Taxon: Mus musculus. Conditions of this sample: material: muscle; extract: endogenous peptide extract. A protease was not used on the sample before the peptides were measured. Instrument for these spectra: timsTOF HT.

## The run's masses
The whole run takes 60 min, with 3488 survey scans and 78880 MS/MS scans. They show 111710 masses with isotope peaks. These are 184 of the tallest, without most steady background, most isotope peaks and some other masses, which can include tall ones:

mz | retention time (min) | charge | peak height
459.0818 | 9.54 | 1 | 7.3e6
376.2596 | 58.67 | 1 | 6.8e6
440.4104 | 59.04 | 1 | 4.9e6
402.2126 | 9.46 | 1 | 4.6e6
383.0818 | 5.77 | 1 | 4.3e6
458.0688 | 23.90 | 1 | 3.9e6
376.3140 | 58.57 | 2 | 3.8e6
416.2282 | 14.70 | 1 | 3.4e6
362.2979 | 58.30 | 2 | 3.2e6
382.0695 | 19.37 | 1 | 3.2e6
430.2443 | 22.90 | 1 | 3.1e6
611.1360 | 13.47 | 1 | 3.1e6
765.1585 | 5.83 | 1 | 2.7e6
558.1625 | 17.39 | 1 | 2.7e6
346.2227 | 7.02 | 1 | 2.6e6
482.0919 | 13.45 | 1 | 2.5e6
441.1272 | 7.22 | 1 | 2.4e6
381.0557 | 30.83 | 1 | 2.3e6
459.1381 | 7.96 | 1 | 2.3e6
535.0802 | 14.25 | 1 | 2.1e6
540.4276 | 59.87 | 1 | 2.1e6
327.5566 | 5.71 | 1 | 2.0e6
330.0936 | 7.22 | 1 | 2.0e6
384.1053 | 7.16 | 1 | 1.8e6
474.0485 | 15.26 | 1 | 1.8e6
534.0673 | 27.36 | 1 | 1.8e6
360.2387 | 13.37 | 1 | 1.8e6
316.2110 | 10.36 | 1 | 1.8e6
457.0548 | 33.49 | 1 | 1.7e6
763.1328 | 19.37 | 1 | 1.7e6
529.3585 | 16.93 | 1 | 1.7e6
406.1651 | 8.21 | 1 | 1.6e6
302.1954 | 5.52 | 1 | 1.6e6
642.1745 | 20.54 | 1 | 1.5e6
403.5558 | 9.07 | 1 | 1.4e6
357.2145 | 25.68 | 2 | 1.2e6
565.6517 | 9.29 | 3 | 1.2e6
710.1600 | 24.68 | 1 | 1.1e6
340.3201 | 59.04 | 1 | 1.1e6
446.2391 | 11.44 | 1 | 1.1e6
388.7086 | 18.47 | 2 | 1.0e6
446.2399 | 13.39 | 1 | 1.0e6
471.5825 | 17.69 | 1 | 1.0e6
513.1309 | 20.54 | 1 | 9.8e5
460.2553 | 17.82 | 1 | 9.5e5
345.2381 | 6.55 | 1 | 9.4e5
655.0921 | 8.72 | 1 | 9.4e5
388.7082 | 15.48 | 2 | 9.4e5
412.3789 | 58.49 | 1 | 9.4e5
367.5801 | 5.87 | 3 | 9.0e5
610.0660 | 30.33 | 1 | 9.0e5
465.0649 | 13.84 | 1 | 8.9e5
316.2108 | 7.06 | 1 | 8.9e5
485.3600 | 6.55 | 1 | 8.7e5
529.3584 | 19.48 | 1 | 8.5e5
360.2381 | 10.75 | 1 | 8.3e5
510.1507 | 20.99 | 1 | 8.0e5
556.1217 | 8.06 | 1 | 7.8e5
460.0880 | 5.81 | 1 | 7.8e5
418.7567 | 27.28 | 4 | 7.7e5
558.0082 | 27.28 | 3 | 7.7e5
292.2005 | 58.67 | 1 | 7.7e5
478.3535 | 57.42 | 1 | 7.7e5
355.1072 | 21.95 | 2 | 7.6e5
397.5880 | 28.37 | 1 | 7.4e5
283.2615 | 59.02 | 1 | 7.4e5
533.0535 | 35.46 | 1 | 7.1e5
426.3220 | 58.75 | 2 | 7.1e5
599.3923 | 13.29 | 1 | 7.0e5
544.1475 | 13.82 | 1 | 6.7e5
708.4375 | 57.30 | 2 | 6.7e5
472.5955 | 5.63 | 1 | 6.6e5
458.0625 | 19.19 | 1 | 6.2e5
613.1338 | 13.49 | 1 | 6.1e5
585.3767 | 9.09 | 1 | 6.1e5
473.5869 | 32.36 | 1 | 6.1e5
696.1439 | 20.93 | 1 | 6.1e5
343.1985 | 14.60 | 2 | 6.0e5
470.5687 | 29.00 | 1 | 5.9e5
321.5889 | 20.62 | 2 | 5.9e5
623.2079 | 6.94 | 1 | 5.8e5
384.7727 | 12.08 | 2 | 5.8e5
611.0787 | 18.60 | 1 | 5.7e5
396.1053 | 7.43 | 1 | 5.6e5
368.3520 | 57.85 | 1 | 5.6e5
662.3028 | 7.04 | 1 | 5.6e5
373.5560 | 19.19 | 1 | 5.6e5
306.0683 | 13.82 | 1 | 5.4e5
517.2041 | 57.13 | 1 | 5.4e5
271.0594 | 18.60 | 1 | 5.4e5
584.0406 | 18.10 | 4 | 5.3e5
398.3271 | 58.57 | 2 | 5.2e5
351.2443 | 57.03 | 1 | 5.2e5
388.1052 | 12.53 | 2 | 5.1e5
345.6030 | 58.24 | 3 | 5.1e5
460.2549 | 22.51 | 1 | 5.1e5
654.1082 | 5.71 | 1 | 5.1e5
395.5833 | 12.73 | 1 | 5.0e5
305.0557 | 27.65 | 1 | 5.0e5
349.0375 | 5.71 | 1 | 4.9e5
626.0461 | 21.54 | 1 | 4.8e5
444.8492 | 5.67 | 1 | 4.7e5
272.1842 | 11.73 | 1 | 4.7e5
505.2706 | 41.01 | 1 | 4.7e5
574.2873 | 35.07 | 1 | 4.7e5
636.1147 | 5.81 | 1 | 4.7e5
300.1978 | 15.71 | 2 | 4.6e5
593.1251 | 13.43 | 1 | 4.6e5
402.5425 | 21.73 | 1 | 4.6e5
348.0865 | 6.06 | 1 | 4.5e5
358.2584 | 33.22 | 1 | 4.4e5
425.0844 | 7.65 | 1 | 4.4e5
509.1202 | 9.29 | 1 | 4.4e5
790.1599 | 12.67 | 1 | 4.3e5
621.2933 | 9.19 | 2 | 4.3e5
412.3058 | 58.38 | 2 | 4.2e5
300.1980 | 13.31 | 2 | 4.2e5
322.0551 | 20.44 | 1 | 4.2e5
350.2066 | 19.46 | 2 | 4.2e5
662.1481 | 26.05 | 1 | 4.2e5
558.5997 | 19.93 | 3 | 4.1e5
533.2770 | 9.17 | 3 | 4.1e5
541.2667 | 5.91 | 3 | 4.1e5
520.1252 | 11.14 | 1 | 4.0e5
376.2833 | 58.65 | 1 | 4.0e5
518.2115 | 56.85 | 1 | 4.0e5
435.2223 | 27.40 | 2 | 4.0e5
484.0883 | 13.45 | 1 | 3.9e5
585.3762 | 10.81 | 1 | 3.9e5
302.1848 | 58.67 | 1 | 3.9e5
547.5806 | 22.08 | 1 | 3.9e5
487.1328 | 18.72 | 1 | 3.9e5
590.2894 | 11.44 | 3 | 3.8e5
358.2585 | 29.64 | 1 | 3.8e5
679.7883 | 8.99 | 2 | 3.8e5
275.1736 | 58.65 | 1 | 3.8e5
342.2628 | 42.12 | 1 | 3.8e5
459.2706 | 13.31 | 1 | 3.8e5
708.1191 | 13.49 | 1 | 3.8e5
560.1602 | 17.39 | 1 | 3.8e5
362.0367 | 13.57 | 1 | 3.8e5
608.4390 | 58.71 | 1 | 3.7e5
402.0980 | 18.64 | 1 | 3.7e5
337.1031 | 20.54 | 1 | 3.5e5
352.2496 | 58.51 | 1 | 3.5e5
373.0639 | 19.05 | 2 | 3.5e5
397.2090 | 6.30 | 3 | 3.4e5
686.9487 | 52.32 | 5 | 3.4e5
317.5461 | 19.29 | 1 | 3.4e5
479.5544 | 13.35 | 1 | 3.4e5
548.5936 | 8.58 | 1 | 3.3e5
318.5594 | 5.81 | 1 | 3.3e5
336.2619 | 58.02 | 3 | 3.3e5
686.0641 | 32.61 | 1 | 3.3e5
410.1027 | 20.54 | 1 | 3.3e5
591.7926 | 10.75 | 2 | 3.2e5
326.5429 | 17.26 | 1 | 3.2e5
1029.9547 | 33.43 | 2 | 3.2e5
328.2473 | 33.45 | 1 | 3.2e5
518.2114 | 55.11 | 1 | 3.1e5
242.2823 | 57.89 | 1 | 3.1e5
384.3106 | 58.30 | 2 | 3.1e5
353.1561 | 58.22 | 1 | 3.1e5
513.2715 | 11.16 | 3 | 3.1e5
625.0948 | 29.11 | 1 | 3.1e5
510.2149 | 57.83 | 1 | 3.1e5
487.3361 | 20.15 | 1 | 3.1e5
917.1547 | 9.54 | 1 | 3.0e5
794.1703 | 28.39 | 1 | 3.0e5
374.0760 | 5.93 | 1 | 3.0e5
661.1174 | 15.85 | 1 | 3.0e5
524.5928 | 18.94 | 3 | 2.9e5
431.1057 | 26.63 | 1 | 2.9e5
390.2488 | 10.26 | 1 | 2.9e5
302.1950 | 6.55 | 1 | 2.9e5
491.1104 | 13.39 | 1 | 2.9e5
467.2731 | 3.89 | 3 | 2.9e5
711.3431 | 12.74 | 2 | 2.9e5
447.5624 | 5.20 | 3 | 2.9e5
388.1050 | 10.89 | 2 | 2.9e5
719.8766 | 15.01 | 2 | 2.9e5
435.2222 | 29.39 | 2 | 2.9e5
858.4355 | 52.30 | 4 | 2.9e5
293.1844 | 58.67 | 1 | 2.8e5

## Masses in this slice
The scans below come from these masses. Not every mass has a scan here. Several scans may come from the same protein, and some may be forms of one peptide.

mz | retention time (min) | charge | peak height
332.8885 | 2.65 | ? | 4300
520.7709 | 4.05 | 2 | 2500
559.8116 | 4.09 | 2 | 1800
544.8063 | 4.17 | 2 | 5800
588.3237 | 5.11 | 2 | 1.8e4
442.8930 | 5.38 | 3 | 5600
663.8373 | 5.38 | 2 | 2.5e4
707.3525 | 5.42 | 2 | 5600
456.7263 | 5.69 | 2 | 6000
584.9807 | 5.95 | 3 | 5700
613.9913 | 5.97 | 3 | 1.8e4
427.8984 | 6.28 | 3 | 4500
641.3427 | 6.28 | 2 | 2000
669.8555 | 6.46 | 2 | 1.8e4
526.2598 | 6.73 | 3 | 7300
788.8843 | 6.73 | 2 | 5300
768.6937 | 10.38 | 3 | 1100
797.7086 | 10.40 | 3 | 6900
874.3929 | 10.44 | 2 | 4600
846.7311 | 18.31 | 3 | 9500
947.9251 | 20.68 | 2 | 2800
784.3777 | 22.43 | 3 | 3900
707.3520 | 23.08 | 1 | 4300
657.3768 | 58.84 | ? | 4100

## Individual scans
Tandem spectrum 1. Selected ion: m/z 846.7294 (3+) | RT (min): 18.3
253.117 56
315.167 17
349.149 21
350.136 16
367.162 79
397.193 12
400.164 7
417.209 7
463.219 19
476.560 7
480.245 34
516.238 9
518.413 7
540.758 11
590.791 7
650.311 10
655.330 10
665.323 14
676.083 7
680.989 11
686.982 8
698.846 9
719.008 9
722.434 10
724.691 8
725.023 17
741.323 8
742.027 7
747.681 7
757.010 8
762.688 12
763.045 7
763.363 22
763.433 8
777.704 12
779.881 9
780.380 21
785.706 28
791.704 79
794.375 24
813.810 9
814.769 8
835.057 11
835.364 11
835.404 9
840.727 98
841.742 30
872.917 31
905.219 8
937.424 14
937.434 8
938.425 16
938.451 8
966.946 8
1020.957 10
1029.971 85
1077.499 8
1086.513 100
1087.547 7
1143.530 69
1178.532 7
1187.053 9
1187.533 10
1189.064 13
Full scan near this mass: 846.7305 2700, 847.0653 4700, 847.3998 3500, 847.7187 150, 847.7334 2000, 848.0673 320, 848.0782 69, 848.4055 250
Explained peaks:
m/z 1086.513: b21++
m/z 840.727: precursor-H2O+++
m/z 1029.971: b20++
m/z 367.162: y3+
m/z 1143.530: b22++
m/z 253.117: y2+
m/z 480.245: y4+
m/z 872.917: b17++
m/z 794.375: y7+
m/z 349.149: y3-H2O+
m/z 463.219: y4-NH3+
m/z 315.167: internal SQV
m/z 350.136: y3-NH3+
m/z 665.323: y6+
m/z 1189.064: y22-NH3++
m/z 1020.957: b20-H2O++
m/z 1187.053: b23++
m/z 516.238: b6+
m/z 779.881: b15++
m/z 1077.499: b21-H2O++
m/z 937.434: b18++
m/z 590.791: b12++
m/z 1178.532: b23-NH3++
Candidates:
  SGGSQVKSYGQTKSYGEEGQLNSF (90%)
Protein: Svs2 protein (Semg1, Q3B802)

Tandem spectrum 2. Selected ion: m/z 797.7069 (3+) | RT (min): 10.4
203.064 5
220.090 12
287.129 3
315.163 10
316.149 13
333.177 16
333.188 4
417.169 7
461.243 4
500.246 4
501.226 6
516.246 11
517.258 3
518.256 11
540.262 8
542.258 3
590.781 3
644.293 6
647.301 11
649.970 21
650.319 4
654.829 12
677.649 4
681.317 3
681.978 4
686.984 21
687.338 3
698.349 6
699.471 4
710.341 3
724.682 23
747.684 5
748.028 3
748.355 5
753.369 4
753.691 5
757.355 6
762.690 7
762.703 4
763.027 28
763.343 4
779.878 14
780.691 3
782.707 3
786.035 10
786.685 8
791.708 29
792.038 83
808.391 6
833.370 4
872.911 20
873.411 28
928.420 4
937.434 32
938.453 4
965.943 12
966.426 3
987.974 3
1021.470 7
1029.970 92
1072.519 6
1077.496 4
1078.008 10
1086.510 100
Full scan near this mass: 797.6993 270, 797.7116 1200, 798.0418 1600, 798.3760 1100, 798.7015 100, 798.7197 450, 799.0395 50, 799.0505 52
Compared with scan 1, this peptide measures about 147.07 Da lighter. Shared peaks include scan 1's b6+, b12++, b15++, b17++, b18++, b20++ and b21++. Moved by the same mass: that scan's y3+ to 220.090 (y2+ here), y4+ to 333.177 (y3+ here), y6+ to 518.256 (y5+ here), y7+ to 647.301 (y6+ here).
Explained peaks:
m/z 1086.510: b21++
m/z 1029.970: b20++
m/z 792.038: precursor-NH3+++
m/z 937.434: b18++
m/z 791.708: precursor-H2O+++
m/z 873.411: b17++ iso1
m/z 872.911: b17++
m/z 333.177: y3+
m/z 779.878: b15++
m/z 316.149: y3-NH3+
m/z 654.829: b13++
m/z 965.943: b19++
m/z 220.090: y2+
m/z 518.256: y5+
m/z 647.301: y6+
m/z 516.246: b6+
m/z 315.163: y3-H2O+
m/z 1078.008: b21-NH3++
m/z 540.262: b11++
m/z 1021.470: b20-NH3++
m/z 417.169: b5+
m/z 698.349: b14++
m/z 501.226: y5-NH3+
m/z 808.391: b16++
m/z 203.064: y2-NH3+
m/z 938.453: y17++
m/z 461.243: y4+
m/z 833.370: y8+
m/z 1077.496: b21-H2O++
m/z 928.420: b18-H2O++
m/z 500.246: y5-H2O+
m/z 987.974: y18++
m/z 590.781: b12++
Candidates:
  SGGSQVKSYGQTKSYGEEGQLNS (99%)
Protein: Svs2 protein (Semg1, Q3B802)

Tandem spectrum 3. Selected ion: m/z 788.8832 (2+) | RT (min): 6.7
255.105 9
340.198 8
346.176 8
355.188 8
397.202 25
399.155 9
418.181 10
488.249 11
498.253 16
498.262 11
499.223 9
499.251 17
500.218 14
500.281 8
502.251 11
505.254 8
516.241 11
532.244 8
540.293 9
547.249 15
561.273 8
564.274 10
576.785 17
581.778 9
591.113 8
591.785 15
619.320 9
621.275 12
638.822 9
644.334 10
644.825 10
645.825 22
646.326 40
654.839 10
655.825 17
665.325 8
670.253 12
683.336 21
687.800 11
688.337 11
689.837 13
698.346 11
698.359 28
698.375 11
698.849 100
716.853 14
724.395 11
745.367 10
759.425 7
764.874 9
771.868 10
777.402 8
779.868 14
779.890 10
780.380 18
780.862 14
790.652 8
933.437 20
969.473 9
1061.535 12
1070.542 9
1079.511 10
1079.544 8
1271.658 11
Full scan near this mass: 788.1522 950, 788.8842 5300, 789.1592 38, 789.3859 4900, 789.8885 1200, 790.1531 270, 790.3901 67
Against scan 2, this peptide measures about 814.35 Da lighter. Shared peaks include scan 2's b6+, b13++ and b14++.
Explained peaks:
m/z 646.326: b13-NH3++
m/z 397.202: y3+
m/z 645.825: b13-H2O++
m/z 683.336: y6+
m/z 933.437: y8+
m/z 780.380: precursor-NH3++
m/z 498.253: y4+
m/z 779.868: precursor-H2O++
m/z 716.853: y13++
m/z 689.837: b14-NH3++
m/z 1061.535: y9+
m/z 688.337: y12++
m/z 488.249: a6+
m/z 516.241: b6+
m/z 698.346: b14++
m/z 644.334: b7+
m/z 644.825: y11++
m/z 745.367: y14++
m/z 654.839: b13++
m/z 1079.511: b11+
m/z 399.155: b5-H2O+
m/z 581.778: b12-H2O++
m/z 499.223: b6-NH3+
m/z 665.325: y6-H2O+
Candidates:
  SGGSQVKSYGQTKSY (99%)
Protein: Svs2 protein (Semg1, Q3B802)

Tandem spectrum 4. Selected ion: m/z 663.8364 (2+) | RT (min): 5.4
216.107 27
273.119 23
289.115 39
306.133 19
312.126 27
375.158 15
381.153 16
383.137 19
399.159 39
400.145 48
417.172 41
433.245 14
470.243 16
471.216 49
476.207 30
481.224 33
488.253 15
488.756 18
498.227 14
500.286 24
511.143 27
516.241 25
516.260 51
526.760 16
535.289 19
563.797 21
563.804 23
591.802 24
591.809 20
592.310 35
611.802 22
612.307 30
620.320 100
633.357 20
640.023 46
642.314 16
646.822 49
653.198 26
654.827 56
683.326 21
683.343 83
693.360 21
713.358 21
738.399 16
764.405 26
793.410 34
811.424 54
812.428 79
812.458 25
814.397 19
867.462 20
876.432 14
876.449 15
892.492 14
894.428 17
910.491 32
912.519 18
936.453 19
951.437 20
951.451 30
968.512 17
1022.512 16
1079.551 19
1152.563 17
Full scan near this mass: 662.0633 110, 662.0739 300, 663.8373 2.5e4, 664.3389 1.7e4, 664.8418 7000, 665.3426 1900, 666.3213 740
Against scan 3, the neutral mass is about 250.09 Da lighter. Shared peaks include that scan's b6+. Shifted by that mass, divided by the ion's charge: scan 3's y6+ to 433.245 (y4+ here), y8+ to 683.343 (y6+ here), y9+ to 811.424 (y7+ here), y13++ to 591.809 (y11++ here), y14++ to 620.320 (y12++ here).
Explained peaks:
m/z 620.320: y12++
m/z 683.343: y6+
m/z 654.827: precursor-H2O++
m/z 811.424: y7+
m/z 400.145: b5-NH3+
m/z 417.172: b5+
m/z 289.115: b4+
m/z 399.159: b5-H2O+
m/z 793.410: y7-H2O+
m/z 910.491: y8+
m/z 612.307: y12-NH3++ iso1
m/z 951.451: b10+
m/z 516.241: b6+
m/z 273.119: internal GSQ
m/z 611.802: y12-NH3++
m/z 713.358: b8-H2O+
m/z 591.809: y11++
m/z 894.428: b9+
m/z 433.245: y4+
m/z 498.227: b6-H2O+
m/z 876.432: b9-H2O+
m/z 892.492: y8-H2O+
Candidates:
  SGGSQVKSYGQTK (99%)
Protein: Svs2 protein (Semg1, Q3B802)

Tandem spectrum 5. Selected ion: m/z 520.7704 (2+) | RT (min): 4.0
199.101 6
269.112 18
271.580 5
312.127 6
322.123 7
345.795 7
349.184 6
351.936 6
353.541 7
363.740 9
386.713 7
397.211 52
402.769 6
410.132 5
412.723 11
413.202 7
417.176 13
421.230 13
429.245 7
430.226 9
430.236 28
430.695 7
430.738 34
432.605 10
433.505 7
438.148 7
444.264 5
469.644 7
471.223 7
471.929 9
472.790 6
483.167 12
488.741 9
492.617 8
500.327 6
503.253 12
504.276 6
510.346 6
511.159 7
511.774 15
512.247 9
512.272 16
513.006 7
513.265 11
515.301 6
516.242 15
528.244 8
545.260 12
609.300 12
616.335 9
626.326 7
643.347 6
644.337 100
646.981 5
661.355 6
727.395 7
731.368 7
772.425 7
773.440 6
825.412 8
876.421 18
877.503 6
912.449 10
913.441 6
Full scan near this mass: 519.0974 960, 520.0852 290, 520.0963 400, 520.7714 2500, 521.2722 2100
Explained peaks:
m/z 644.337: b7+
m/z 397.211: y3+
m/z 430.236: b9++
m/z 269.112: y2+
m/z 512.272: precursor-H2O++ iso1
m/z 511.774: precursor-H2O++
m/z 421.230: b9-H2O++
m/z 545.260: b6+
m/z 912.449: y9+
m/z 528.244: b6-NH3+
m/z 825.412: y8+
m/z 772.425: b8+
m/z 413.202: y8++
m/z 386.713: b8++
m/z 626.326: b7-H2O+
Candidates:
  KSGGSQVKSY (98%)
Protein: Svs2 protein (Semg1, Q3B802)

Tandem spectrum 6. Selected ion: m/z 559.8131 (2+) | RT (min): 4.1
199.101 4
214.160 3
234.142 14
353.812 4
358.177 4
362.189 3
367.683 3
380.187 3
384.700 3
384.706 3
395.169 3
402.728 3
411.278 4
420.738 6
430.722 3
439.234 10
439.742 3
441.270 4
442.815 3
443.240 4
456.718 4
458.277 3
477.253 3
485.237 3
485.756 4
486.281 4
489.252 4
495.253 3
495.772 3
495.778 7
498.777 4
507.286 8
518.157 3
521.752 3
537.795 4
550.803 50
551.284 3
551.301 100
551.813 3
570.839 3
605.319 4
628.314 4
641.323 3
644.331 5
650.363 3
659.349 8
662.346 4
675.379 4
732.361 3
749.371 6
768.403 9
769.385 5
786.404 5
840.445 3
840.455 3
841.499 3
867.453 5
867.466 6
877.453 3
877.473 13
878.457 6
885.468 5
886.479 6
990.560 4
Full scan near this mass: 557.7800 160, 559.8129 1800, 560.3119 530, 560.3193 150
Explained peaks:
m/z 551.301: precursor-NH3++
m/z 550.803: precursor-H2O++
m/z 234.142: y2+
m/z 877.473: y9+
m/z 439.234: y9++
m/z 768.403: b8-H2O+
m/z 507.286: b10++
m/z 495.778: y10++
m/z 867.466: b9-H2O+
m/z 749.371: y8+
m/z 769.385: b8-NH3+
m/z 885.468: b9+
m/z 786.404: b8+
m/z 644.331: y7-H2O+
m/z 662.346: y7+
m/z 498.777: b10-NH3++
m/z 605.319: y6+
m/z 990.560: y10+
m/z 443.240: b9++
m/z 641.323: b7-NH3+
m/z 384.706: b8-H2O++
m/z 430.722: y9-NH3++
m/z 732.361: y8-NH3+
Candidates:
  QLKSGGSQVKS (99%)
Protein: Svs2 protein (Semg1, Q3B802)

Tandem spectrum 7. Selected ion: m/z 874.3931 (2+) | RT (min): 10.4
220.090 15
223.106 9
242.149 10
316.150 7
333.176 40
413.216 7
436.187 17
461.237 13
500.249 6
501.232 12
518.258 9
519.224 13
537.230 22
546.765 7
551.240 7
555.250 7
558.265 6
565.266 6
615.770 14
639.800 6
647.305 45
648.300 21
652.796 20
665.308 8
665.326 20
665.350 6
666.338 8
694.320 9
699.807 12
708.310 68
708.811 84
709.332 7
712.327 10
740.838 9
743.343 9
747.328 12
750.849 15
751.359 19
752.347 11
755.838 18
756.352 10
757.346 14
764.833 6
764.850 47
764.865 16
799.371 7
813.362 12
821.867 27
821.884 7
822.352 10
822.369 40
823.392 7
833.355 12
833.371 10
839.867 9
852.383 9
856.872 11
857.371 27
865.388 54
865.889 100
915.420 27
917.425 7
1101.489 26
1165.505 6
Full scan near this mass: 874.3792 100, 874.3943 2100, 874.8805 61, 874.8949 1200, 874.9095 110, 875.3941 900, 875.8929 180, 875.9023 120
Compared with scan 2, this peptide measures about 643.33 Da lighter. The peaks in common include that scan's y2+, y3+, y4+, y5+, y6+ and y8+. Moved by the same mass, divided by the ion's charge: that scan's b17++ to 551.240 (b10++ here), b18++ to 615.770 (b11++ here), b20++ to 708.310 (b13++ here), b21++ to 764.850 (b14++ here).
Explained peaks:
m/z 865.889: precursor-NH3++
m/z 708.811: b13++ iso1
m/z 708.310: b13++
m/z 865.388: precursor-H2O++
m/z 764.850: b14++
m/z 647.305: y6+
m/z 822.369: y15-NH3++
m/z 333.176: y3+
m/z 915.420: b8+
m/z 821.867: b15++
m/z 1101.489: b10+
m/z 537.230: b5+
m/z 648.300: b6-NH3+
m/z 665.326: b6+
m/z 755.838: b14-H2O++
m/z 436.187: b4+
m/z 220.090: y2+
m/z 615.770: b11++
m/z 519.224: b5-H2O+
m/z 461.237: y4+
m/z 813.362: b15-NH3++
m/z 699.807: b13-NH3++
m/z 501.232: y5-NH3+
m/z 752.347: b7+
m/z 712.327: y13-NH3++
m/z 833.371: y8+
m/z 242.149: internal QL
m/z 740.838: y14-NH3++
m/z 223.106: a2+
m/z 518.258: y5+
m/z 413.216: internal GQLN
m/z 316.150: y3-NH3+
m/z 551.240: b10++
m/z 500.249: y5-H2O+
Candidates:
  SYGQTKSYGEEGQLNS (99%)
Protein: Svs2 protein (Semg1, Q3B802)

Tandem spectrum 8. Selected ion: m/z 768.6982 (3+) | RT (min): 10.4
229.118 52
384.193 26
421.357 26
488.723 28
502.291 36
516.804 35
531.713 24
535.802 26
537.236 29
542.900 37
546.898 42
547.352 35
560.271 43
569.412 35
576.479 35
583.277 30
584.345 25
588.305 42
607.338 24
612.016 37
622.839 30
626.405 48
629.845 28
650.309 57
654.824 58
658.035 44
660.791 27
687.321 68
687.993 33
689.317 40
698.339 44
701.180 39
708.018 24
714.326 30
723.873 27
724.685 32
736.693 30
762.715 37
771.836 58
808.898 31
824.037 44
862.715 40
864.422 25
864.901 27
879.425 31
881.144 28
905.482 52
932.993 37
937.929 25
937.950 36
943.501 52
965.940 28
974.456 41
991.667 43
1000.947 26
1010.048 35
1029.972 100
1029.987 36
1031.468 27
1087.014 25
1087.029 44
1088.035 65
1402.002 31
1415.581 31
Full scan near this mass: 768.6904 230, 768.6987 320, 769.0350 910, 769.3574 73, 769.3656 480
Relative to scan 2, the neutral mass is about 87.03 Da lighter. The peaks in common include that scan's b13++, b14++, b19++ and b20++. Moved by the same mass: scan 2's y6+ to 560.271 (y5+ here).
Explained peaks:
m/z 1029.972: b20++
m/z 654.824: b13++
m/z 229.118: y2-NH3+
m/z 698.339: b14++
m/z 560.271: y5+
m/z 689.317: y6+
m/z 965.940: b19++
Candidates:
  SGGSQVKSYGQTKSYGEEGQLN (90%)
Protein: Svs2 protein (Semg1, Q3B802)

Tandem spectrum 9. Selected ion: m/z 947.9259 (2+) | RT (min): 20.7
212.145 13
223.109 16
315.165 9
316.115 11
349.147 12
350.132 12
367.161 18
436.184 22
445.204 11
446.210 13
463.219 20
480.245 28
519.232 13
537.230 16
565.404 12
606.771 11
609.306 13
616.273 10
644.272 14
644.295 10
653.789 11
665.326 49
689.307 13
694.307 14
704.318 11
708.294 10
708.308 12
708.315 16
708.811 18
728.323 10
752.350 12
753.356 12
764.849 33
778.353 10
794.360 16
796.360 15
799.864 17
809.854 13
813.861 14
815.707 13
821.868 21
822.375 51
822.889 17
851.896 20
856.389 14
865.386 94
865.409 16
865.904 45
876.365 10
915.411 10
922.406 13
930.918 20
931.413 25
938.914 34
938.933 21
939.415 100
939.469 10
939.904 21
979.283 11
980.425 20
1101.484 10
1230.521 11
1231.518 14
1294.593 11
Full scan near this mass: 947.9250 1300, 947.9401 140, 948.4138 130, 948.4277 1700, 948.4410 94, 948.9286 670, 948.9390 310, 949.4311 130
Compared with scan 7, the neutral mass is about 147.07 Da heavier. Shared peaks include scan 7's b5+, b6+, b7+, b8+, b10+, b13++, b14++ and b15++. Moved by the same mass: that scan's y2+ to 367.161 (y3+ here), y3+ to 480.245 (y4+ here), y6+ to 794.360 (y7+ here), y8+ to 980.425 (y9+ here).
Explained peaks:
m/z 939.415: precursor-NH3++
m/z 865.386: b16++
m/z 665.326: b6+
m/z 938.914: precursor-H2O++
m/z 764.849: b14++
m/z 480.245: y4+
m/z 436.184: b4+
m/z 821.868: b15++
m/z 463.219: y4-NH3+
m/z 980.425: y9+
m/z 367.161: y3+
m/z 708.811: b13++ iso1
m/z 822.889: y15++
m/z 223.109: a2+
m/z 794.360: y7+
m/z 537.230: b5+
m/z 813.861: y15-H2O++
m/z 644.272: b12++
m/z 856.389: b16-H2O++
m/z 1231.518: b11+ iso1
m/z 350.132: y3-NH3+
m/z 349.147: y3-H2O+
m/z 708.308: b13++
m/z 752.350: b7+
m/z 316.115: internal GEE
m/z 1230.521: b11+
m/z 606.771: b11-H2O++
m/z 1101.484: b10+
m/z 915.411: b8+
m/z 315.165: internal LNS
Candidates:
  SYGQTKSYGEEGQLNSF (99%)
Protein: Svs2 protein (Semg1, Q3B802)

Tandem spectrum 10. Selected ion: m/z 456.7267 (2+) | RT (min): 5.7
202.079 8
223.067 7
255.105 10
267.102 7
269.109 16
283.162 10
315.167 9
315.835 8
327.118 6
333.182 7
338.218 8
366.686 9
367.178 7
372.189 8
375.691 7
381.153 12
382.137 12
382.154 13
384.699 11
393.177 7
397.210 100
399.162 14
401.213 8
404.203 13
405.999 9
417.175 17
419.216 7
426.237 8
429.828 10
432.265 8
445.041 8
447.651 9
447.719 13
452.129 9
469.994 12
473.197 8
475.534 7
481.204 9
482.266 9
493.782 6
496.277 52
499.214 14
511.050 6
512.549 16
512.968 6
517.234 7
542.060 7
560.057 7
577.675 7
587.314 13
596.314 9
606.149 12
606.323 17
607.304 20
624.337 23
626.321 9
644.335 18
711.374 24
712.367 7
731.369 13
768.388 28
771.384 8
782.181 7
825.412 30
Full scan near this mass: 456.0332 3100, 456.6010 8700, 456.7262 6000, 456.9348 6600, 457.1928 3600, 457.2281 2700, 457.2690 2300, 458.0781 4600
Compared with scan 5, the neutral mass is about 128.09 Da lighter. The peaks in common include that scan's y2+, y3+ and y8+. Shifted by that mass: that scan's b6+ to 417.175 (b5+ here), b8+ to 644.335 (b7+ here).
Explained peaks:
m/z 397.210: y3+
m/z 496.277: y4+
m/z 825.412: y8+
m/z 768.388: y7+
m/z 711.374: y6+
m/z 624.337: y5+
m/z 607.304: y5-NH3+
m/z 644.335: b7+
m/z 606.323: y5-H2O+
m/z 417.175: b5+
m/z 269.109: y2+
m/z 399.162: b5-H2O+
m/z 499.214: b6-NH3+
m/z 731.369: b8+
m/z 404.203: y8-H2O++
m/z 447.719: precursor-H2O++
m/z 384.699: y7++
m/z 626.321: b7-H2O+
m/z 315.167: internal SQV
m/z 202.079: b3+
m/z 372.189: internal GSQV
m/z 375.691: y7-H2O++
Candidates:
  SGGSQVKSY (99%)
Protein: Svs2 protein (Semg1, Q3B802)

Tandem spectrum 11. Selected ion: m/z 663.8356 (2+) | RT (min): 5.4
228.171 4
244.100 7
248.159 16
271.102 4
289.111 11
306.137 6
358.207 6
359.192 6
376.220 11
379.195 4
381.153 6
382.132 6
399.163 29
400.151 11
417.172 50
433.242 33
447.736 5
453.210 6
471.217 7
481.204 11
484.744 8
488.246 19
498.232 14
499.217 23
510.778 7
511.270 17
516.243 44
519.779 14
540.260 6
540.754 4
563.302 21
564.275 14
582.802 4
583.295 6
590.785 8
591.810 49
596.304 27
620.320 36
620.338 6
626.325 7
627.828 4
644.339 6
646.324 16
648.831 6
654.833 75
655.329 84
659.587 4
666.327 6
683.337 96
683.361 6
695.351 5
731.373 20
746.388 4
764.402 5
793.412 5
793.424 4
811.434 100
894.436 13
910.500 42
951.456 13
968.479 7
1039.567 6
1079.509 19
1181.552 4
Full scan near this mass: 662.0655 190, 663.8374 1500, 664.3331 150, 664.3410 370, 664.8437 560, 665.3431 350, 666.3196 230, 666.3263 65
Same precursor as scan 4 and at about the same time. Recurring here: scan 4's b9+, b10+, y4+, y6+, y7+, y8+, y11++ and y12++.
Explained peaks:
m/z 811.434: y7+
m/z 683.337: y6+
m/z 655.329: precursor-NH3++
m/z 654.833: precursor-H2O++
m/z 417.172: b5+
m/z 591.810: y11++
m/z 516.243: b6+
m/z 910.500: y8+
m/z 620.320: y12++
m/z 433.242: y4+
m/z 399.163: b5-H2O+
m/z 596.304: y5+
m/z 499.217: b6-NH3+
m/z 563.302: y10++
m/z 731.373: b8+
m/z 1079.509: b11+
m/z 488.246: a6+
m/z 511.270: y9-NH3++
m/z 248.159: y2+
m/z 498.232: b6-H2O+
m/z 519.779: y9++
m/z 951.456: b10+
m/z 894.436: b9+
m/z 400.151: b5-NH3+
m/z 289.111: b4+
m/z 376.220: y3+
m/z 590.785: b12++
m/z 626.325: b7-H2O+
m/z 510.778: y9-H2O++
m/z 644.339: b7+
m/z 540.260: b11++
m/z 358.207: y3-H2O+
m/z 583.295: y11-NH3++
m/z 359.192: y3-NH3+
m/z 379.195: internal KSY
m/z 271.102: b4-H2O+
m/z 582.802: y11-H2O++
m/z 793.424: y7-H2O+
m/z 228.171: internal VK
Candidates:
  SGGSQVKSYGQTK (99%)
Protein: Svs2 protein (Semg1, Q3B802)

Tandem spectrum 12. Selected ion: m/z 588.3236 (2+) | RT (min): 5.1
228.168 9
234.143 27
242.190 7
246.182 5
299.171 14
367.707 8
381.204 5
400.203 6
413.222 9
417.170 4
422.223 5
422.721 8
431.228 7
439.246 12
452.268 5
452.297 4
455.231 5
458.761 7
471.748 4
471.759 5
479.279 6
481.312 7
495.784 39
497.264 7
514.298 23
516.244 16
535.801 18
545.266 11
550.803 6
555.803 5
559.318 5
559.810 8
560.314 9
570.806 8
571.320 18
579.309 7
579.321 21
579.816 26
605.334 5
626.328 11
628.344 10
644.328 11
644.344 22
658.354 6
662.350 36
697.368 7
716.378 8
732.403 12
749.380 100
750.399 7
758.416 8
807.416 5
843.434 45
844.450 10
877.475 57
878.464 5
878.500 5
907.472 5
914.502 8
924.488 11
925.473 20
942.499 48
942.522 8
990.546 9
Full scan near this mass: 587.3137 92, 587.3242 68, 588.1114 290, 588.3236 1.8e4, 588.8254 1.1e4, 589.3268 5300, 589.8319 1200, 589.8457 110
Relative to scan 6, the neutral mass is about 57.02 Da heavier. Shared peaks include that scan's y2+, y7+, y8+, y9+, y10+ and y10++. Moved by the same mass, divided by the ion's charge: that scan's b8+ to 843.434 (b9+ here), b9+ to 942.499 (b10+ here), b9++ to 471.759 (b10++ here), b10++ to 535.801 (b11++ here).
Explained peaks:
m/z 749.380: y8+
m/z 877.475: y9+
m/z 942.499: b10+
m/z 843.434: b9+
m/z 495.784: y10++
m/z 662.350: y7+
m/z 234.143: y2+
m/z 579.816: precursor-NH3++
m/z 514.298: b5+
m/z 644.344: y7-H2O+
m/z 579.321: precursor-H2O++
m/z 925.473: b10-NH3+
m/z 535.801: b11++
m/z 571.320: b6+
m/z 299.171: b3+
m/z 439.246: y9++
m/z 924.488: b10-H2O+
m/z 628.344: b7+
m/z 560.314: y11++ iso1
m/z 990.546: y10+
m/z 413.222: b9-H2O++
m/z 914.502: a10+
m/z 559.810: y11++
m/z 497.264: b5-NH3+
m/z 697.368: b8-H2O+
m/z 550.803: y11-H2O++
m/z 422.223: b9++
m/z 605.334: y6+
m/z 471.759: b10++
Candidates:
  GQLKSGGSQVKS (99%)
Protein: Svs2 protein (Semg1, Q3B802)

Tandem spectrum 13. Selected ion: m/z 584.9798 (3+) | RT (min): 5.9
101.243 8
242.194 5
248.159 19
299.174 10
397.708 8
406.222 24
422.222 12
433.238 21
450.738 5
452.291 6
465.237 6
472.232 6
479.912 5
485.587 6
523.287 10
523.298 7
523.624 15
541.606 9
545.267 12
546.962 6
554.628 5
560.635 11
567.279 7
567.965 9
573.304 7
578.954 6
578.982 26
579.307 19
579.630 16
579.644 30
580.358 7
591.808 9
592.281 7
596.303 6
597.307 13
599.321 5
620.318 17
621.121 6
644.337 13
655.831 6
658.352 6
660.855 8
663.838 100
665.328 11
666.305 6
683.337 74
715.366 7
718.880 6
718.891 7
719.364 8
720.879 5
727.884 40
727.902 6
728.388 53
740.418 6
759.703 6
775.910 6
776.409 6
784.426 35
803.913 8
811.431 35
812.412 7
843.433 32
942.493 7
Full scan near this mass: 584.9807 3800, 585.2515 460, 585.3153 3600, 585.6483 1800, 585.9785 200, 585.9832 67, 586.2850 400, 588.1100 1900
Compared with scan 4, the neutral mass is about 426.26 Da heavier. The peaks in common include scan 4's y4+, y6+, y7+, y11++ and y12++. Shifted by that mass: that scan's b4+ to 715.366 (b8+ here), b5+ to 843.433 (b9+ here), b6+ to 942.493 (b10+ here).
Explained peaks:
m/z 663.838: y13++
m/z 683.337: y6+
m/z 728.388: y14++ iso1
m/z 727.884: y14++
m/z 784.426: y15++
m/z 811.431: y7+
m/z 843.433: b9+
m/z 578.982: precursor-H2O+++
m/z 406.222: y7++
m/z 433.238: y4+
m/z 579.307: b12++
m/z 248.159: y2+
m/z 620.318: y12++
m/z 523.624: y15+++ iso1
m/z 422.222: b9++
m/z 665.328: y6-H2O+
m/z 299.174: b3+
m/z 523.287: y15+++
m/z 591.808: y11++
m/z 397.708: y7-NH3++
m/z 660.855: b13++
m/z 803.913: b16++
m/z 719.364: y14-NH3++
m/z 715.366: b8+
m/z 942.493: b10+
m/z 776.409: y15-NH3++ iso1
m/z 666.305: y6-NH3+
m/z 718.880: y14-H2O++
m/z 596.303: y5+
m/z 775.910: y15-NH3++
Candidates:
  GQLKSGGSQVKSYGQTK (99%)
Protein: Svs2 protein (Semg1, Q3B802)

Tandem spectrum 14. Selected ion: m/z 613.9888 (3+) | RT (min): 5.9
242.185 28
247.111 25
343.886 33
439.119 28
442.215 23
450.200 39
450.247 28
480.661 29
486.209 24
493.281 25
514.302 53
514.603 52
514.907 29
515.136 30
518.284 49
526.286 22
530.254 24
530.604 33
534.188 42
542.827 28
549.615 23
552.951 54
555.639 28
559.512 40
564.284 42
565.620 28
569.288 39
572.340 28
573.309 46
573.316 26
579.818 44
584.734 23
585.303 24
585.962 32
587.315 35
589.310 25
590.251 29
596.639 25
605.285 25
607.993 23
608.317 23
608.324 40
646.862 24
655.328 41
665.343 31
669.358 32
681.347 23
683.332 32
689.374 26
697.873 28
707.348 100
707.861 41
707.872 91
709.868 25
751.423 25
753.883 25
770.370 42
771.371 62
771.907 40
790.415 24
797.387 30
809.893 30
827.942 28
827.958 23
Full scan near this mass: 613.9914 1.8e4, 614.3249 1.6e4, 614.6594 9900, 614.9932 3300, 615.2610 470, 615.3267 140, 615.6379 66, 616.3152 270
Relative to scan 13, this peptide measures about 87.03 Da heavier. Moved by the same mass, divided by the ion's charge: that scan's y5+ to 683.332 (y6+ here), y6+ to 770.370 (y7+ here), y13++ to 707.348 (y14++ here), y15++ to 827.942 (y16++ here).
Explained peaks:
m/z 707.348: y14++
m/z 514.302: b5+
m/z 514.603: y15+++
m/z 770.370: y7+
m/z 655.328: y13-NH3++
m/z 608.324: precursor-H2O+++ iso1
m/z 683.332: y6+
m/z 827.942: y16++
m/z 608.317: precursor-NH3+++
m/z 607.993: precursor-H2O+++
Candidates:
  GQLKSGGSQVKSYGQTKS (90%)
Protein: Svs2 protein (Semg1, Q3B802)

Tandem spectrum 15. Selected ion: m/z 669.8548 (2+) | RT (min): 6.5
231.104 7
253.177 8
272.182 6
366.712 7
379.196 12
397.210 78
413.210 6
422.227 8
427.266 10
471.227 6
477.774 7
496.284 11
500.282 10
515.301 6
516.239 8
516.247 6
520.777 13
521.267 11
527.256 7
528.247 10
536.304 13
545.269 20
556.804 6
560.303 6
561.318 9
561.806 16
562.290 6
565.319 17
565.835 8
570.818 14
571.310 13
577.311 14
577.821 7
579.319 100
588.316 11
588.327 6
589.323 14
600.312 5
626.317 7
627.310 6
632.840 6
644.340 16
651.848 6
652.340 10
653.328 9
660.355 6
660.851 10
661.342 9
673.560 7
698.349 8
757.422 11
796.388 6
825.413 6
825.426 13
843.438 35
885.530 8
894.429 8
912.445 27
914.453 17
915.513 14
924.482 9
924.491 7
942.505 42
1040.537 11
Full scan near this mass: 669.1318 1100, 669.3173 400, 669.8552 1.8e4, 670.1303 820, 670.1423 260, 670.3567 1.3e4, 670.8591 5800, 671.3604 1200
Against scan 12, the neutral mass is about 163.06 Da heavier. Recurring here: scan 12's b6+, b9+, b9++ and b10+. Moved by the same mass, divided by the ion's charge: scan 12's y2+ to 397.210 (y3+ here), y7+ to 825.413 (y8+ here), y8+ to 912.445 (y9+ here), y9+ to 1040.537 (y10+ here), y9++ to 520.777 (y10++ here).
Explained peaks:
m/z 579.319: b12++
m/z 397.210: y3+
m/z 942.505: b10+
m/z 843.438: b9+
m/z 912.445: y9+
m/z 577.311: y11++
m/z 520.777: y10++
m/z 825.426: b9-H2O+
m/z 571.310: b6+
m/z 379.196: y3-H2O+
m/z 1040.537: y10+
m/z 496.284: y4+
m/z 427.266: b4+
m/z 660.851: precursor-H2O++
m/z 661.342: precursor-NH3++
m/z 894.429: y9-H2O+
m/z 422.227: b9++
m/z 698.349: b8-NH3+
m/z 924.491: b10-H2O+
m/z 825.413: y8+
m/z 632.840: y12-NH3++
m/z 413.210: y8++
Candidates:
  GQLKSGGSQVKSY (99%)
Protein: Svs2 protein (Semg1, Q3B802)

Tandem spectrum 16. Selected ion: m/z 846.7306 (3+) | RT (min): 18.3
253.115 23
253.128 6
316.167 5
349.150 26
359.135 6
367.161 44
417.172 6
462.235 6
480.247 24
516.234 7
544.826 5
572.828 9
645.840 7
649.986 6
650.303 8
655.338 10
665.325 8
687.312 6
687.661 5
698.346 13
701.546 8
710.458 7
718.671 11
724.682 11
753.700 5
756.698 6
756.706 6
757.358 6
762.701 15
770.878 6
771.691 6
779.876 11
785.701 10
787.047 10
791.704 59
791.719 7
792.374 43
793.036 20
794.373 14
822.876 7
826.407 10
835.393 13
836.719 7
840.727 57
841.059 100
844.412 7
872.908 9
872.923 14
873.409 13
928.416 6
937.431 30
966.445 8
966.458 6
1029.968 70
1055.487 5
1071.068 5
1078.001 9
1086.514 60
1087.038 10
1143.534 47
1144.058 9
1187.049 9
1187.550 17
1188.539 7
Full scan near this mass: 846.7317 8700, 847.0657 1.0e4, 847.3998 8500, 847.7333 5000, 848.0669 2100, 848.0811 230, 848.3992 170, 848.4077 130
The same precursor as scan 1 and at about the same time. The peaks in common include that scan's b21++, b22++, b23++, y2+, y3+, y4+, y6+ and y7+.
Explained peaks:
m/z 841.059: precursor-NH3+++
m/z 1029.968: b20++
m/z 1086.514: b21++
m/z 840.727: precursor-H2O+++
m/z 1143.534: b22++
m/z 367.161: y3+
m/z 937.431: b18++
m/z 349.150: y3-H2O+
m/z 480.247: y4+
m/z 253.115: y2+
m/z 1187.550: b23++ iso1
m/z 794.373: y7+
m/z 873.409: b17++ iso1
m/z 698.346: b14++
m/z 779.876: b15++
m/z 1187.049: b23++
m/z 872.908: b17++
m/z 1078.001: b21-NH3++
m/z 665.325: y6+
m/z 822.876: y15++
m/z 928.416: b18-H2O++
m/z 417.172: b5+
m/z 462.235: y4-H2O+
m/z 770.878: b15-H2O++
Candidates:
  SGGSQVKSYGQTKSYGEEGQLNSF (90%)
Protein: Svs2 protein (Semg1, Q3B802)

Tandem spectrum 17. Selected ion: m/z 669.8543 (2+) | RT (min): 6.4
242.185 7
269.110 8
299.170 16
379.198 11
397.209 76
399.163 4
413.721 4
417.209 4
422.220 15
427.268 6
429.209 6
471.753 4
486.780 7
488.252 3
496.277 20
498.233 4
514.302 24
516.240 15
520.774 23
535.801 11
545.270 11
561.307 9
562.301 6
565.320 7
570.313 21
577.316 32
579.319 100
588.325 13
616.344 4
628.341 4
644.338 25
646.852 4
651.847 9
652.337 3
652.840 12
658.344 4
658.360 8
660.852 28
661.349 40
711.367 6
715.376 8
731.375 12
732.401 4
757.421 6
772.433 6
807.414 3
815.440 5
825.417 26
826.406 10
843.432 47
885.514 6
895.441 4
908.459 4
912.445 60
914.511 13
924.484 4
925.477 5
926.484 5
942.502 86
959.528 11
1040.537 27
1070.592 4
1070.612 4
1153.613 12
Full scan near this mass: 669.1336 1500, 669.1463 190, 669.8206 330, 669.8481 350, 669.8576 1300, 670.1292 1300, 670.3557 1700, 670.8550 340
The same precursor as scan 15 and at about the same time. The peaks in common include scan 15's b12++, y3+, y4+, y8+, y9+, y10+, y10++ and y11++.
Explained peaks:
m/z 579.319: b12++
m/z 942.502: b10+
m/z 397.209: y3+
m/z 912.445: y9+
m/z 843.432: b9+
m/z 661.349: precursor-NH3++
m/z 577.316: y11++
m/z 660.852: precursor-H2O++
m/z 1040.537: y10+
m/z 825.417: y8+
m/z 514.302: b5+
m/z 520.774: y10++
m/z 570.313: b12-H2O++
m/z 496.277: y4+
m/z 299.170: b3+
m/z 422.220: b9++
m/z 914.511: a10+
m/z 1153.613: y11+
m/z 535.801: b11++
m/z 379.198: y3-H2O+
m/z 826.406: b9-NH3+
m/z 715.376: b8+
m/z 269.110: y2+
m/z 242.185: internal LK
m/z 427.268: b4+
m/z 711.367: y6+
m/z 926.484: b10-NH3+ iso1
m/z 815.440: a9+
m/z 925.477: b10-NH3+
m/z 1070.592: b11+
m/z 471.753: b10++
m/z 924.484: b10-H2O+
m/z 628.341: b7+
Candidates:
  GQLKSGGSQVKSY (99%)
Protein: Svs2 protein (Semg1, Q3B802)

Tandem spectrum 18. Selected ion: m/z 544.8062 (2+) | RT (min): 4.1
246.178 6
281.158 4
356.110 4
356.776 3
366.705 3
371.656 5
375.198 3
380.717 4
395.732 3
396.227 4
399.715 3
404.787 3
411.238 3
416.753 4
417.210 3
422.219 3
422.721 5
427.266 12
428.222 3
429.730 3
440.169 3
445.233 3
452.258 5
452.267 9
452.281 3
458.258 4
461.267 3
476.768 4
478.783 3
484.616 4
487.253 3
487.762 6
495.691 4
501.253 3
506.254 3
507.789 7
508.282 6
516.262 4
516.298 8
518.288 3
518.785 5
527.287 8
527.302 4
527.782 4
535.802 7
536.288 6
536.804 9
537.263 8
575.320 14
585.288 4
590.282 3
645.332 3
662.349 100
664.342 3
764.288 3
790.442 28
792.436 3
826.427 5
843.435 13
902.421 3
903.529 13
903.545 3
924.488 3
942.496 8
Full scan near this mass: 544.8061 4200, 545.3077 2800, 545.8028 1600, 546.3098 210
Compared with scan 12, this peptide measures about 87.03 Da lighter. The peaks in common include that scan's b9+, b9++ and b10+. Moved by the same mass: scan 12's b5+ to 427.266 (b4+ here), y6+ to 518.288 (y5+ here), y7+ to 575.320 (y6+ here), y8+ to 662.349 (y7+ here), y9+ to 790.442 (y8+ here).
Explained peaks:
m/z 662.349: y7+
m/z 790.442: y8+
m/z 575.320: y6+
m/z 903.529: y9+
m/z 843.435: b9+
m/z 427.266: b4+
m/z 452.267: y9++
m/z 516.298: y10++
m/z 942.496: b10+
m/z 535.802: precursor-H2O++
m/z 507.789: y10-NH3++
m/z 246.178: y2+
m/z 536.288: precursor-NH3++
m/z 281.158: b3-H2O+
m/z 395.732: y8++
m/z 924.488: b10-H2O+
m/z 422.219: b9++
m/z 461.267: y4+
m/z 645.332: y7-NH3+
m/z 518.288: y5+
Candidates:
  GQLKSGGSQVK (99%)
Protein: Svs2 protein (Semg1, Q3B802)

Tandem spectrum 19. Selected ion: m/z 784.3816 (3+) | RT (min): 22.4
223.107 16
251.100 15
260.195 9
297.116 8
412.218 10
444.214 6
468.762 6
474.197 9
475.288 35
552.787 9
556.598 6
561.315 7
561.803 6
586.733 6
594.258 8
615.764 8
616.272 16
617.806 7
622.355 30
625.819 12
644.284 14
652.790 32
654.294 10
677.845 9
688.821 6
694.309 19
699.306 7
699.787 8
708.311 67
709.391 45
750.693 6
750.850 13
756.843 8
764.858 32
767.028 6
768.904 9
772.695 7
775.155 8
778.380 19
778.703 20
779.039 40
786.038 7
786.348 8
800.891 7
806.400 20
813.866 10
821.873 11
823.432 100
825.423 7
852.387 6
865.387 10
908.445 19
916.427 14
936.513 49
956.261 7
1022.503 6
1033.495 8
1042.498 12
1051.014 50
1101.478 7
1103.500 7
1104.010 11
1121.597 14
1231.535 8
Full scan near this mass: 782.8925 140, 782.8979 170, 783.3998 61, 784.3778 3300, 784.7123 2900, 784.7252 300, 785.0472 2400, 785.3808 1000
Relative to scan 9, the neutral mass is about 456.29 Da heavier. Recurring here: that scan's b10+, b12++, b13++, b14++, b15++ and b16++. Moved by the same mass, divided by the ion's charge: that scan's y3+ to 823.432 (y7+ here), y4+ to 936.513 (y8+ here), y15++ to 1051.014 (y19++ here).
Explained peaks:
m/z 823.432: y7+
m/z 708.311: b13++
m/z 1051.014: y19++
m/z 936.513: y8+
m/z 709.391: y6+
m/z 779.039: precursor-NH3+++ iso1
m/z 475.288: y4+
m/z 764.858: b14++
m/z 622.355: y5+
m/z 806.400: y7-NH3+
m/z 778.703: precursor-NH3+++
m/z 778.380: precursor-H2O+++
m/z 223.107: a2+
m/z 251.100: b2+
m/z 1121.597: y10+
m/z 644.284: b12++
m/z 625.819: y11++
m/z 1042.498: y19-NH3++
m/z 821.873: b15++
m/z 412.218: y7++
m/z 865.387: b16++
m/z 260.195: y2+
m/z 552.787: y10-NH3++
m/z 615.764: b11++
m/z 699.787: b13-NH3++
m/z 1101.478: b10+
m/z 699.306: b13-H2O++
m/z 468.762: y8++
m/z 1022.503: y18++
Candidates:
  SYGQTKSYGEEGQLNSFSQLK (99%)
Protein: Svs2 protein (Semg1, Q3B802)

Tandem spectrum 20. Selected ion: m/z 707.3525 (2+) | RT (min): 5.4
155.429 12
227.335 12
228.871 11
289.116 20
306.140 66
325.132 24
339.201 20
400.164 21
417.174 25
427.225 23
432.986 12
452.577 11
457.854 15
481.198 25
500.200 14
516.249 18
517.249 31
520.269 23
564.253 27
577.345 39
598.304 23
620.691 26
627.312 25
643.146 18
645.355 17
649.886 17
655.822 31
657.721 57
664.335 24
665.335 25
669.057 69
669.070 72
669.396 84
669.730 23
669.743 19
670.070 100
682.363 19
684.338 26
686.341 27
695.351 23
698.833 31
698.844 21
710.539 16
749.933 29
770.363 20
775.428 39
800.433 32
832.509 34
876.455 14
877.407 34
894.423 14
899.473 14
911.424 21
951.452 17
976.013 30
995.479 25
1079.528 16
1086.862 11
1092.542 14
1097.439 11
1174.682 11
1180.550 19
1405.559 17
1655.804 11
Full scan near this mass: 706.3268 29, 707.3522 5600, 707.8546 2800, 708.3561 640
Compared with scan 4, this peptide measures about 87.03 Da heavier. The peaks in common include that scan's b4+, b5+, b6+, b9+ and b10+. Shifted by that mass: that scan's y4+ to 520.269 (y5+ here), y6+ to 770.363 (y7+ here).
Explained peaks:
m/z 877.407: b9-NH3+
m/z 627.312: b7-NH3+
m/z 665.335: y6-H2O+
m/z 417.174: b5+
m/z 520.269: y5+
m/z 598.304: y11-NH3++
m/z 698.844: precursor-NH3++
m/z 289.116: b4+
m/z 770.363: y7+
m/z 1180.550: b12+
m/z 516.249: b6+
m/z 951.452: b10+
m/z 1079.528: b11+
m/z 894.423: b9+
Candidates:
  SGGSQVKSYGQTKS (99%)
Protein: Svs2 protein (Semg1, Q3B802)

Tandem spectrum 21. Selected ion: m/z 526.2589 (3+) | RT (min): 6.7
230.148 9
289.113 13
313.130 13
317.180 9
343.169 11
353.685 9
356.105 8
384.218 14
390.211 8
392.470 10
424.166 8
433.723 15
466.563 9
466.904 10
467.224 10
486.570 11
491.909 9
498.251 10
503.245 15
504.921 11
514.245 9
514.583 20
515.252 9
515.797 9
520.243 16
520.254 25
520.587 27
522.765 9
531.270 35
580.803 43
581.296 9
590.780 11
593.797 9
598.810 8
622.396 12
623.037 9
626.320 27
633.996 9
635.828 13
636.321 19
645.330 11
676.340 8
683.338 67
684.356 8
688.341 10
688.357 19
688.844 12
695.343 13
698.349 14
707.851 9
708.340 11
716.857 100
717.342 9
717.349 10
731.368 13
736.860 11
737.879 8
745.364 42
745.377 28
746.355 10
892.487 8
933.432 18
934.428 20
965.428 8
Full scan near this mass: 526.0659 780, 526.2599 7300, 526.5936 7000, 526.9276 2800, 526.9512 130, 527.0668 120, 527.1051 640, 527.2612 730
Same neutral mass as scan 3, at another charge and at about the same time. Shared peaks include scan 3's b14++, y4+, y6+, y8+, y12++, y13++ and y14++.
Explained peaks:
m/z 716.857: y13++
m/z 683.338: y6+
m/z 580.803: y10++
m/z 745.364: y14++
m/z 531.270: y9++
m/z 520.587: precursor-NH3+++
m/z 626.320: y5+
m/z 520.254: precursor-H2O+++
m/z 934.428: b10-NH3+
m/z 636.321: y11-NH3++
m/z 933.432: y8+
m/z 698.349: b14++
m/z 635.828: y11-H2O++
m/z 731.368: b8+
m/z 289.113: b4+
m/z 688.844: y12++ iso1
m/z 708.340: y13-NH3++
m/z 736.860: y14-NH3++
m/z 590.780: b12++
m/z 467.224: y8++
m/z 688.341: y12++
m/z 498.251: y4+
m/z 707.851: y13-H2O++
m/z 230.148: internal TK
m/z 317.180: internal TKS
Candidates:
  SGGSQVKSYGQTKSY (99%)
Protein: Svs2 protein (Semg1, Q3B802)

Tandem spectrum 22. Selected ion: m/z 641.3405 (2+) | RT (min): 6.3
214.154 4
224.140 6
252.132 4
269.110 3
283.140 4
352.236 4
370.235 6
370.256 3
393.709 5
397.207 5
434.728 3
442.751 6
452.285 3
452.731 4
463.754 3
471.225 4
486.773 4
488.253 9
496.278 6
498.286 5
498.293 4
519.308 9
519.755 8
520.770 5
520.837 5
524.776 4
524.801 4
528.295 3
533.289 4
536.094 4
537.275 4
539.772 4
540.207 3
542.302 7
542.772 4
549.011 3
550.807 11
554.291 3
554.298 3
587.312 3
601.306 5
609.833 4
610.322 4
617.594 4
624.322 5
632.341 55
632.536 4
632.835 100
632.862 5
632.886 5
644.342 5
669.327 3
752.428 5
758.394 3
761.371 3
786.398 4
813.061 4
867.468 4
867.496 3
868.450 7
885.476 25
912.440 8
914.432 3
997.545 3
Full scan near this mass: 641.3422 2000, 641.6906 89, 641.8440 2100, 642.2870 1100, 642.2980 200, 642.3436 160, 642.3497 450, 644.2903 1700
Compared with scan 17, this peptide measures about 57.03 Da lighter. The peaks in common include scan 17's y2+, y3+, y4+, y9+ and y10++. Moved by the same mass, divided by the ion's charge: that scan's b9+ to 786.398 (b8+ here), b9++ to 393.709 (b8++ here), b10+ to 885.476 (b9+ here), b12++ to 550.807 (b11++ here).
Explained peaks:
m/z 632.835: precursor-NH3++
m/z 632.341: precursor-H2O++
m/z 885.476: b9+
m/z 550.807: b11++
m/z 912.440: y9+
m/z 868.450: b9-NH3+
m/z 542.302: b11-NH3++
m/z 224.140: b2-H2O+
m/z 496.278: y4+
m/z 393.709: b8++
m/z 397.207: y3+
m/z 520.770: y10++
m/z 498.286: b10-H2O++
m/z 786.398: b8+
m/z 214.154: a2+
m/z 867.468: b9-H2O+
m/z 352.236: b3-H2O+
m/z 269.110: y2+
m/z 554.291: b6-NH3+
m/z 434.728: b9-NH3++
Candidates:
  QLKSGGSQVKSY (99%)
Protein: Svs2 protein (Semg1, Q3B802)

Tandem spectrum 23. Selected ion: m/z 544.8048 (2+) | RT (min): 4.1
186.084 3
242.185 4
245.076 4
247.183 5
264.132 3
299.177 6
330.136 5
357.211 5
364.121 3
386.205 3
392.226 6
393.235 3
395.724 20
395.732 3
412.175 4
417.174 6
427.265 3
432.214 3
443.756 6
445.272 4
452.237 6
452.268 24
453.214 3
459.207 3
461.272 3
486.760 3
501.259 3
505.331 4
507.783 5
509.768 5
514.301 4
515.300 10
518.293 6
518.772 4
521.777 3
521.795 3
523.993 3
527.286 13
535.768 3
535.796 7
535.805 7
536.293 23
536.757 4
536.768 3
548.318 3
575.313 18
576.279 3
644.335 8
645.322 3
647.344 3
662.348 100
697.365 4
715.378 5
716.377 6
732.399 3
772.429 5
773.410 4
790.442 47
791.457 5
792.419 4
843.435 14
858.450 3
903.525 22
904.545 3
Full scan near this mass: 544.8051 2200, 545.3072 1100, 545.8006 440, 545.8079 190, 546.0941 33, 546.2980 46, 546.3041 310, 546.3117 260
Same precursor as scan 18 and at about the same time. The peaks in common include that scan's y4+, y5+, y6+, y7+, y8+, y8++, y9+ and y9++.
Explained peaks:
m/z 662.348: y7+
m/z 790.442: y8+
m/z 452.268: y9++
m/z 536.293: precursor-NH3++
m/z 903.525: y9+
m/z 395.724: y8++
m/z 575.313: y6+
m/z 843.435: b9+
m/z 644.335: y7-H2O+
m/z 535.805: precursor-H2O++
m/z 518.293: y5+
m/z 443.756: y9-NH3++
m/z 299.177: b3+
m/z 715.378: b8+
m/z 772.429: y8-H2O+
m/z 357.211: y3-NH3+
m/z 507.783: y10-NH3++
m/z 773.410: y8-NH3+
m/z 242.185: internal LK
m/z 514.301: b5+
m/z 697.365: b8-H2O+
m/z 427.265: b4+
m/z 461.272: y4+
m/z 645.322: y7-NH3+
m/z 501.259: y5-NH3+
m/z 186.084: b2+
Candidates:
  GQLKSGGSQVK (99%)
Protein: Svs2 protein (Semg1, Q3B802)

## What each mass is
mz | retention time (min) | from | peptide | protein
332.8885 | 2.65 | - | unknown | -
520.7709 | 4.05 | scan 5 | KSGGSQVKSY | Semg1
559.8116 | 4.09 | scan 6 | QLKSGGSQVKS | Semg1
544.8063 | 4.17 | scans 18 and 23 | GQLKSGGSQVK | Semg1
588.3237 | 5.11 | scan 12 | GQLKSGGSQVKS | Semg1
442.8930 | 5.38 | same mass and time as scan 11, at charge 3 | SGGSQVKSYGQTK | Semg1
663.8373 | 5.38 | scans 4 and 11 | SGGSQVKSYGQTK | Semg1
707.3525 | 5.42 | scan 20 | SGGSQVKSYGQTKS | Semg1
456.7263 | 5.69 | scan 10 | SGGSQVKSY | Semg1
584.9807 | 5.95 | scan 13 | GQLKSGGSQVKSYGQTK | Semg1
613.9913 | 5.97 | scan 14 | GQLKSGGSQVKSYGQTKS | Semg1
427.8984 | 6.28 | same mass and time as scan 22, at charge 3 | QLKSGGSQVKSY | Semg1
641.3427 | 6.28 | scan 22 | QLKSGGSQVKSY | Semg1
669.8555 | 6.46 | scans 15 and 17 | GQLKSGGSQVKSY | Semg1
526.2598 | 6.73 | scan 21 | SGGSQVKSYGQTKSY | Semg1
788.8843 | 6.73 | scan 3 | SGGSQVKSYGQTKSY | Semg1
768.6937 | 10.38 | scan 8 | SGGSQVKSYGQTKSYGEEGQLN | Semg1
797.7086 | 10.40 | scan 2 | SGGSQVKSYGQTKSYGEEGQLNS | Semg1
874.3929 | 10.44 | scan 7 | SYGQTKSYGEEGQLNS | Semg1
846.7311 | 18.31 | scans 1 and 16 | SGGSQVKSYGQTKSYGEEGQLNSF | Semg1
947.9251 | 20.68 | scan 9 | SYGQTKSYGEEGQLNSF | Semg1
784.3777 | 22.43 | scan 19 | SYGQTKSYGEEGQLNSFSQLK | Semg1
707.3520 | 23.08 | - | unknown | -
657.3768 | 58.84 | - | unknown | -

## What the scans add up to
- Scans 1, 2, 3, 4, 5, 6, 7, 8, 9, 10, 11, 12, 13, 14, 15, 16, 17, 18, 19, 20, 21, 22 and 23: 18 peptides of Svs2 protein (Semg1, Q3B802). These scans cover residues 203-234 of its 409 residues.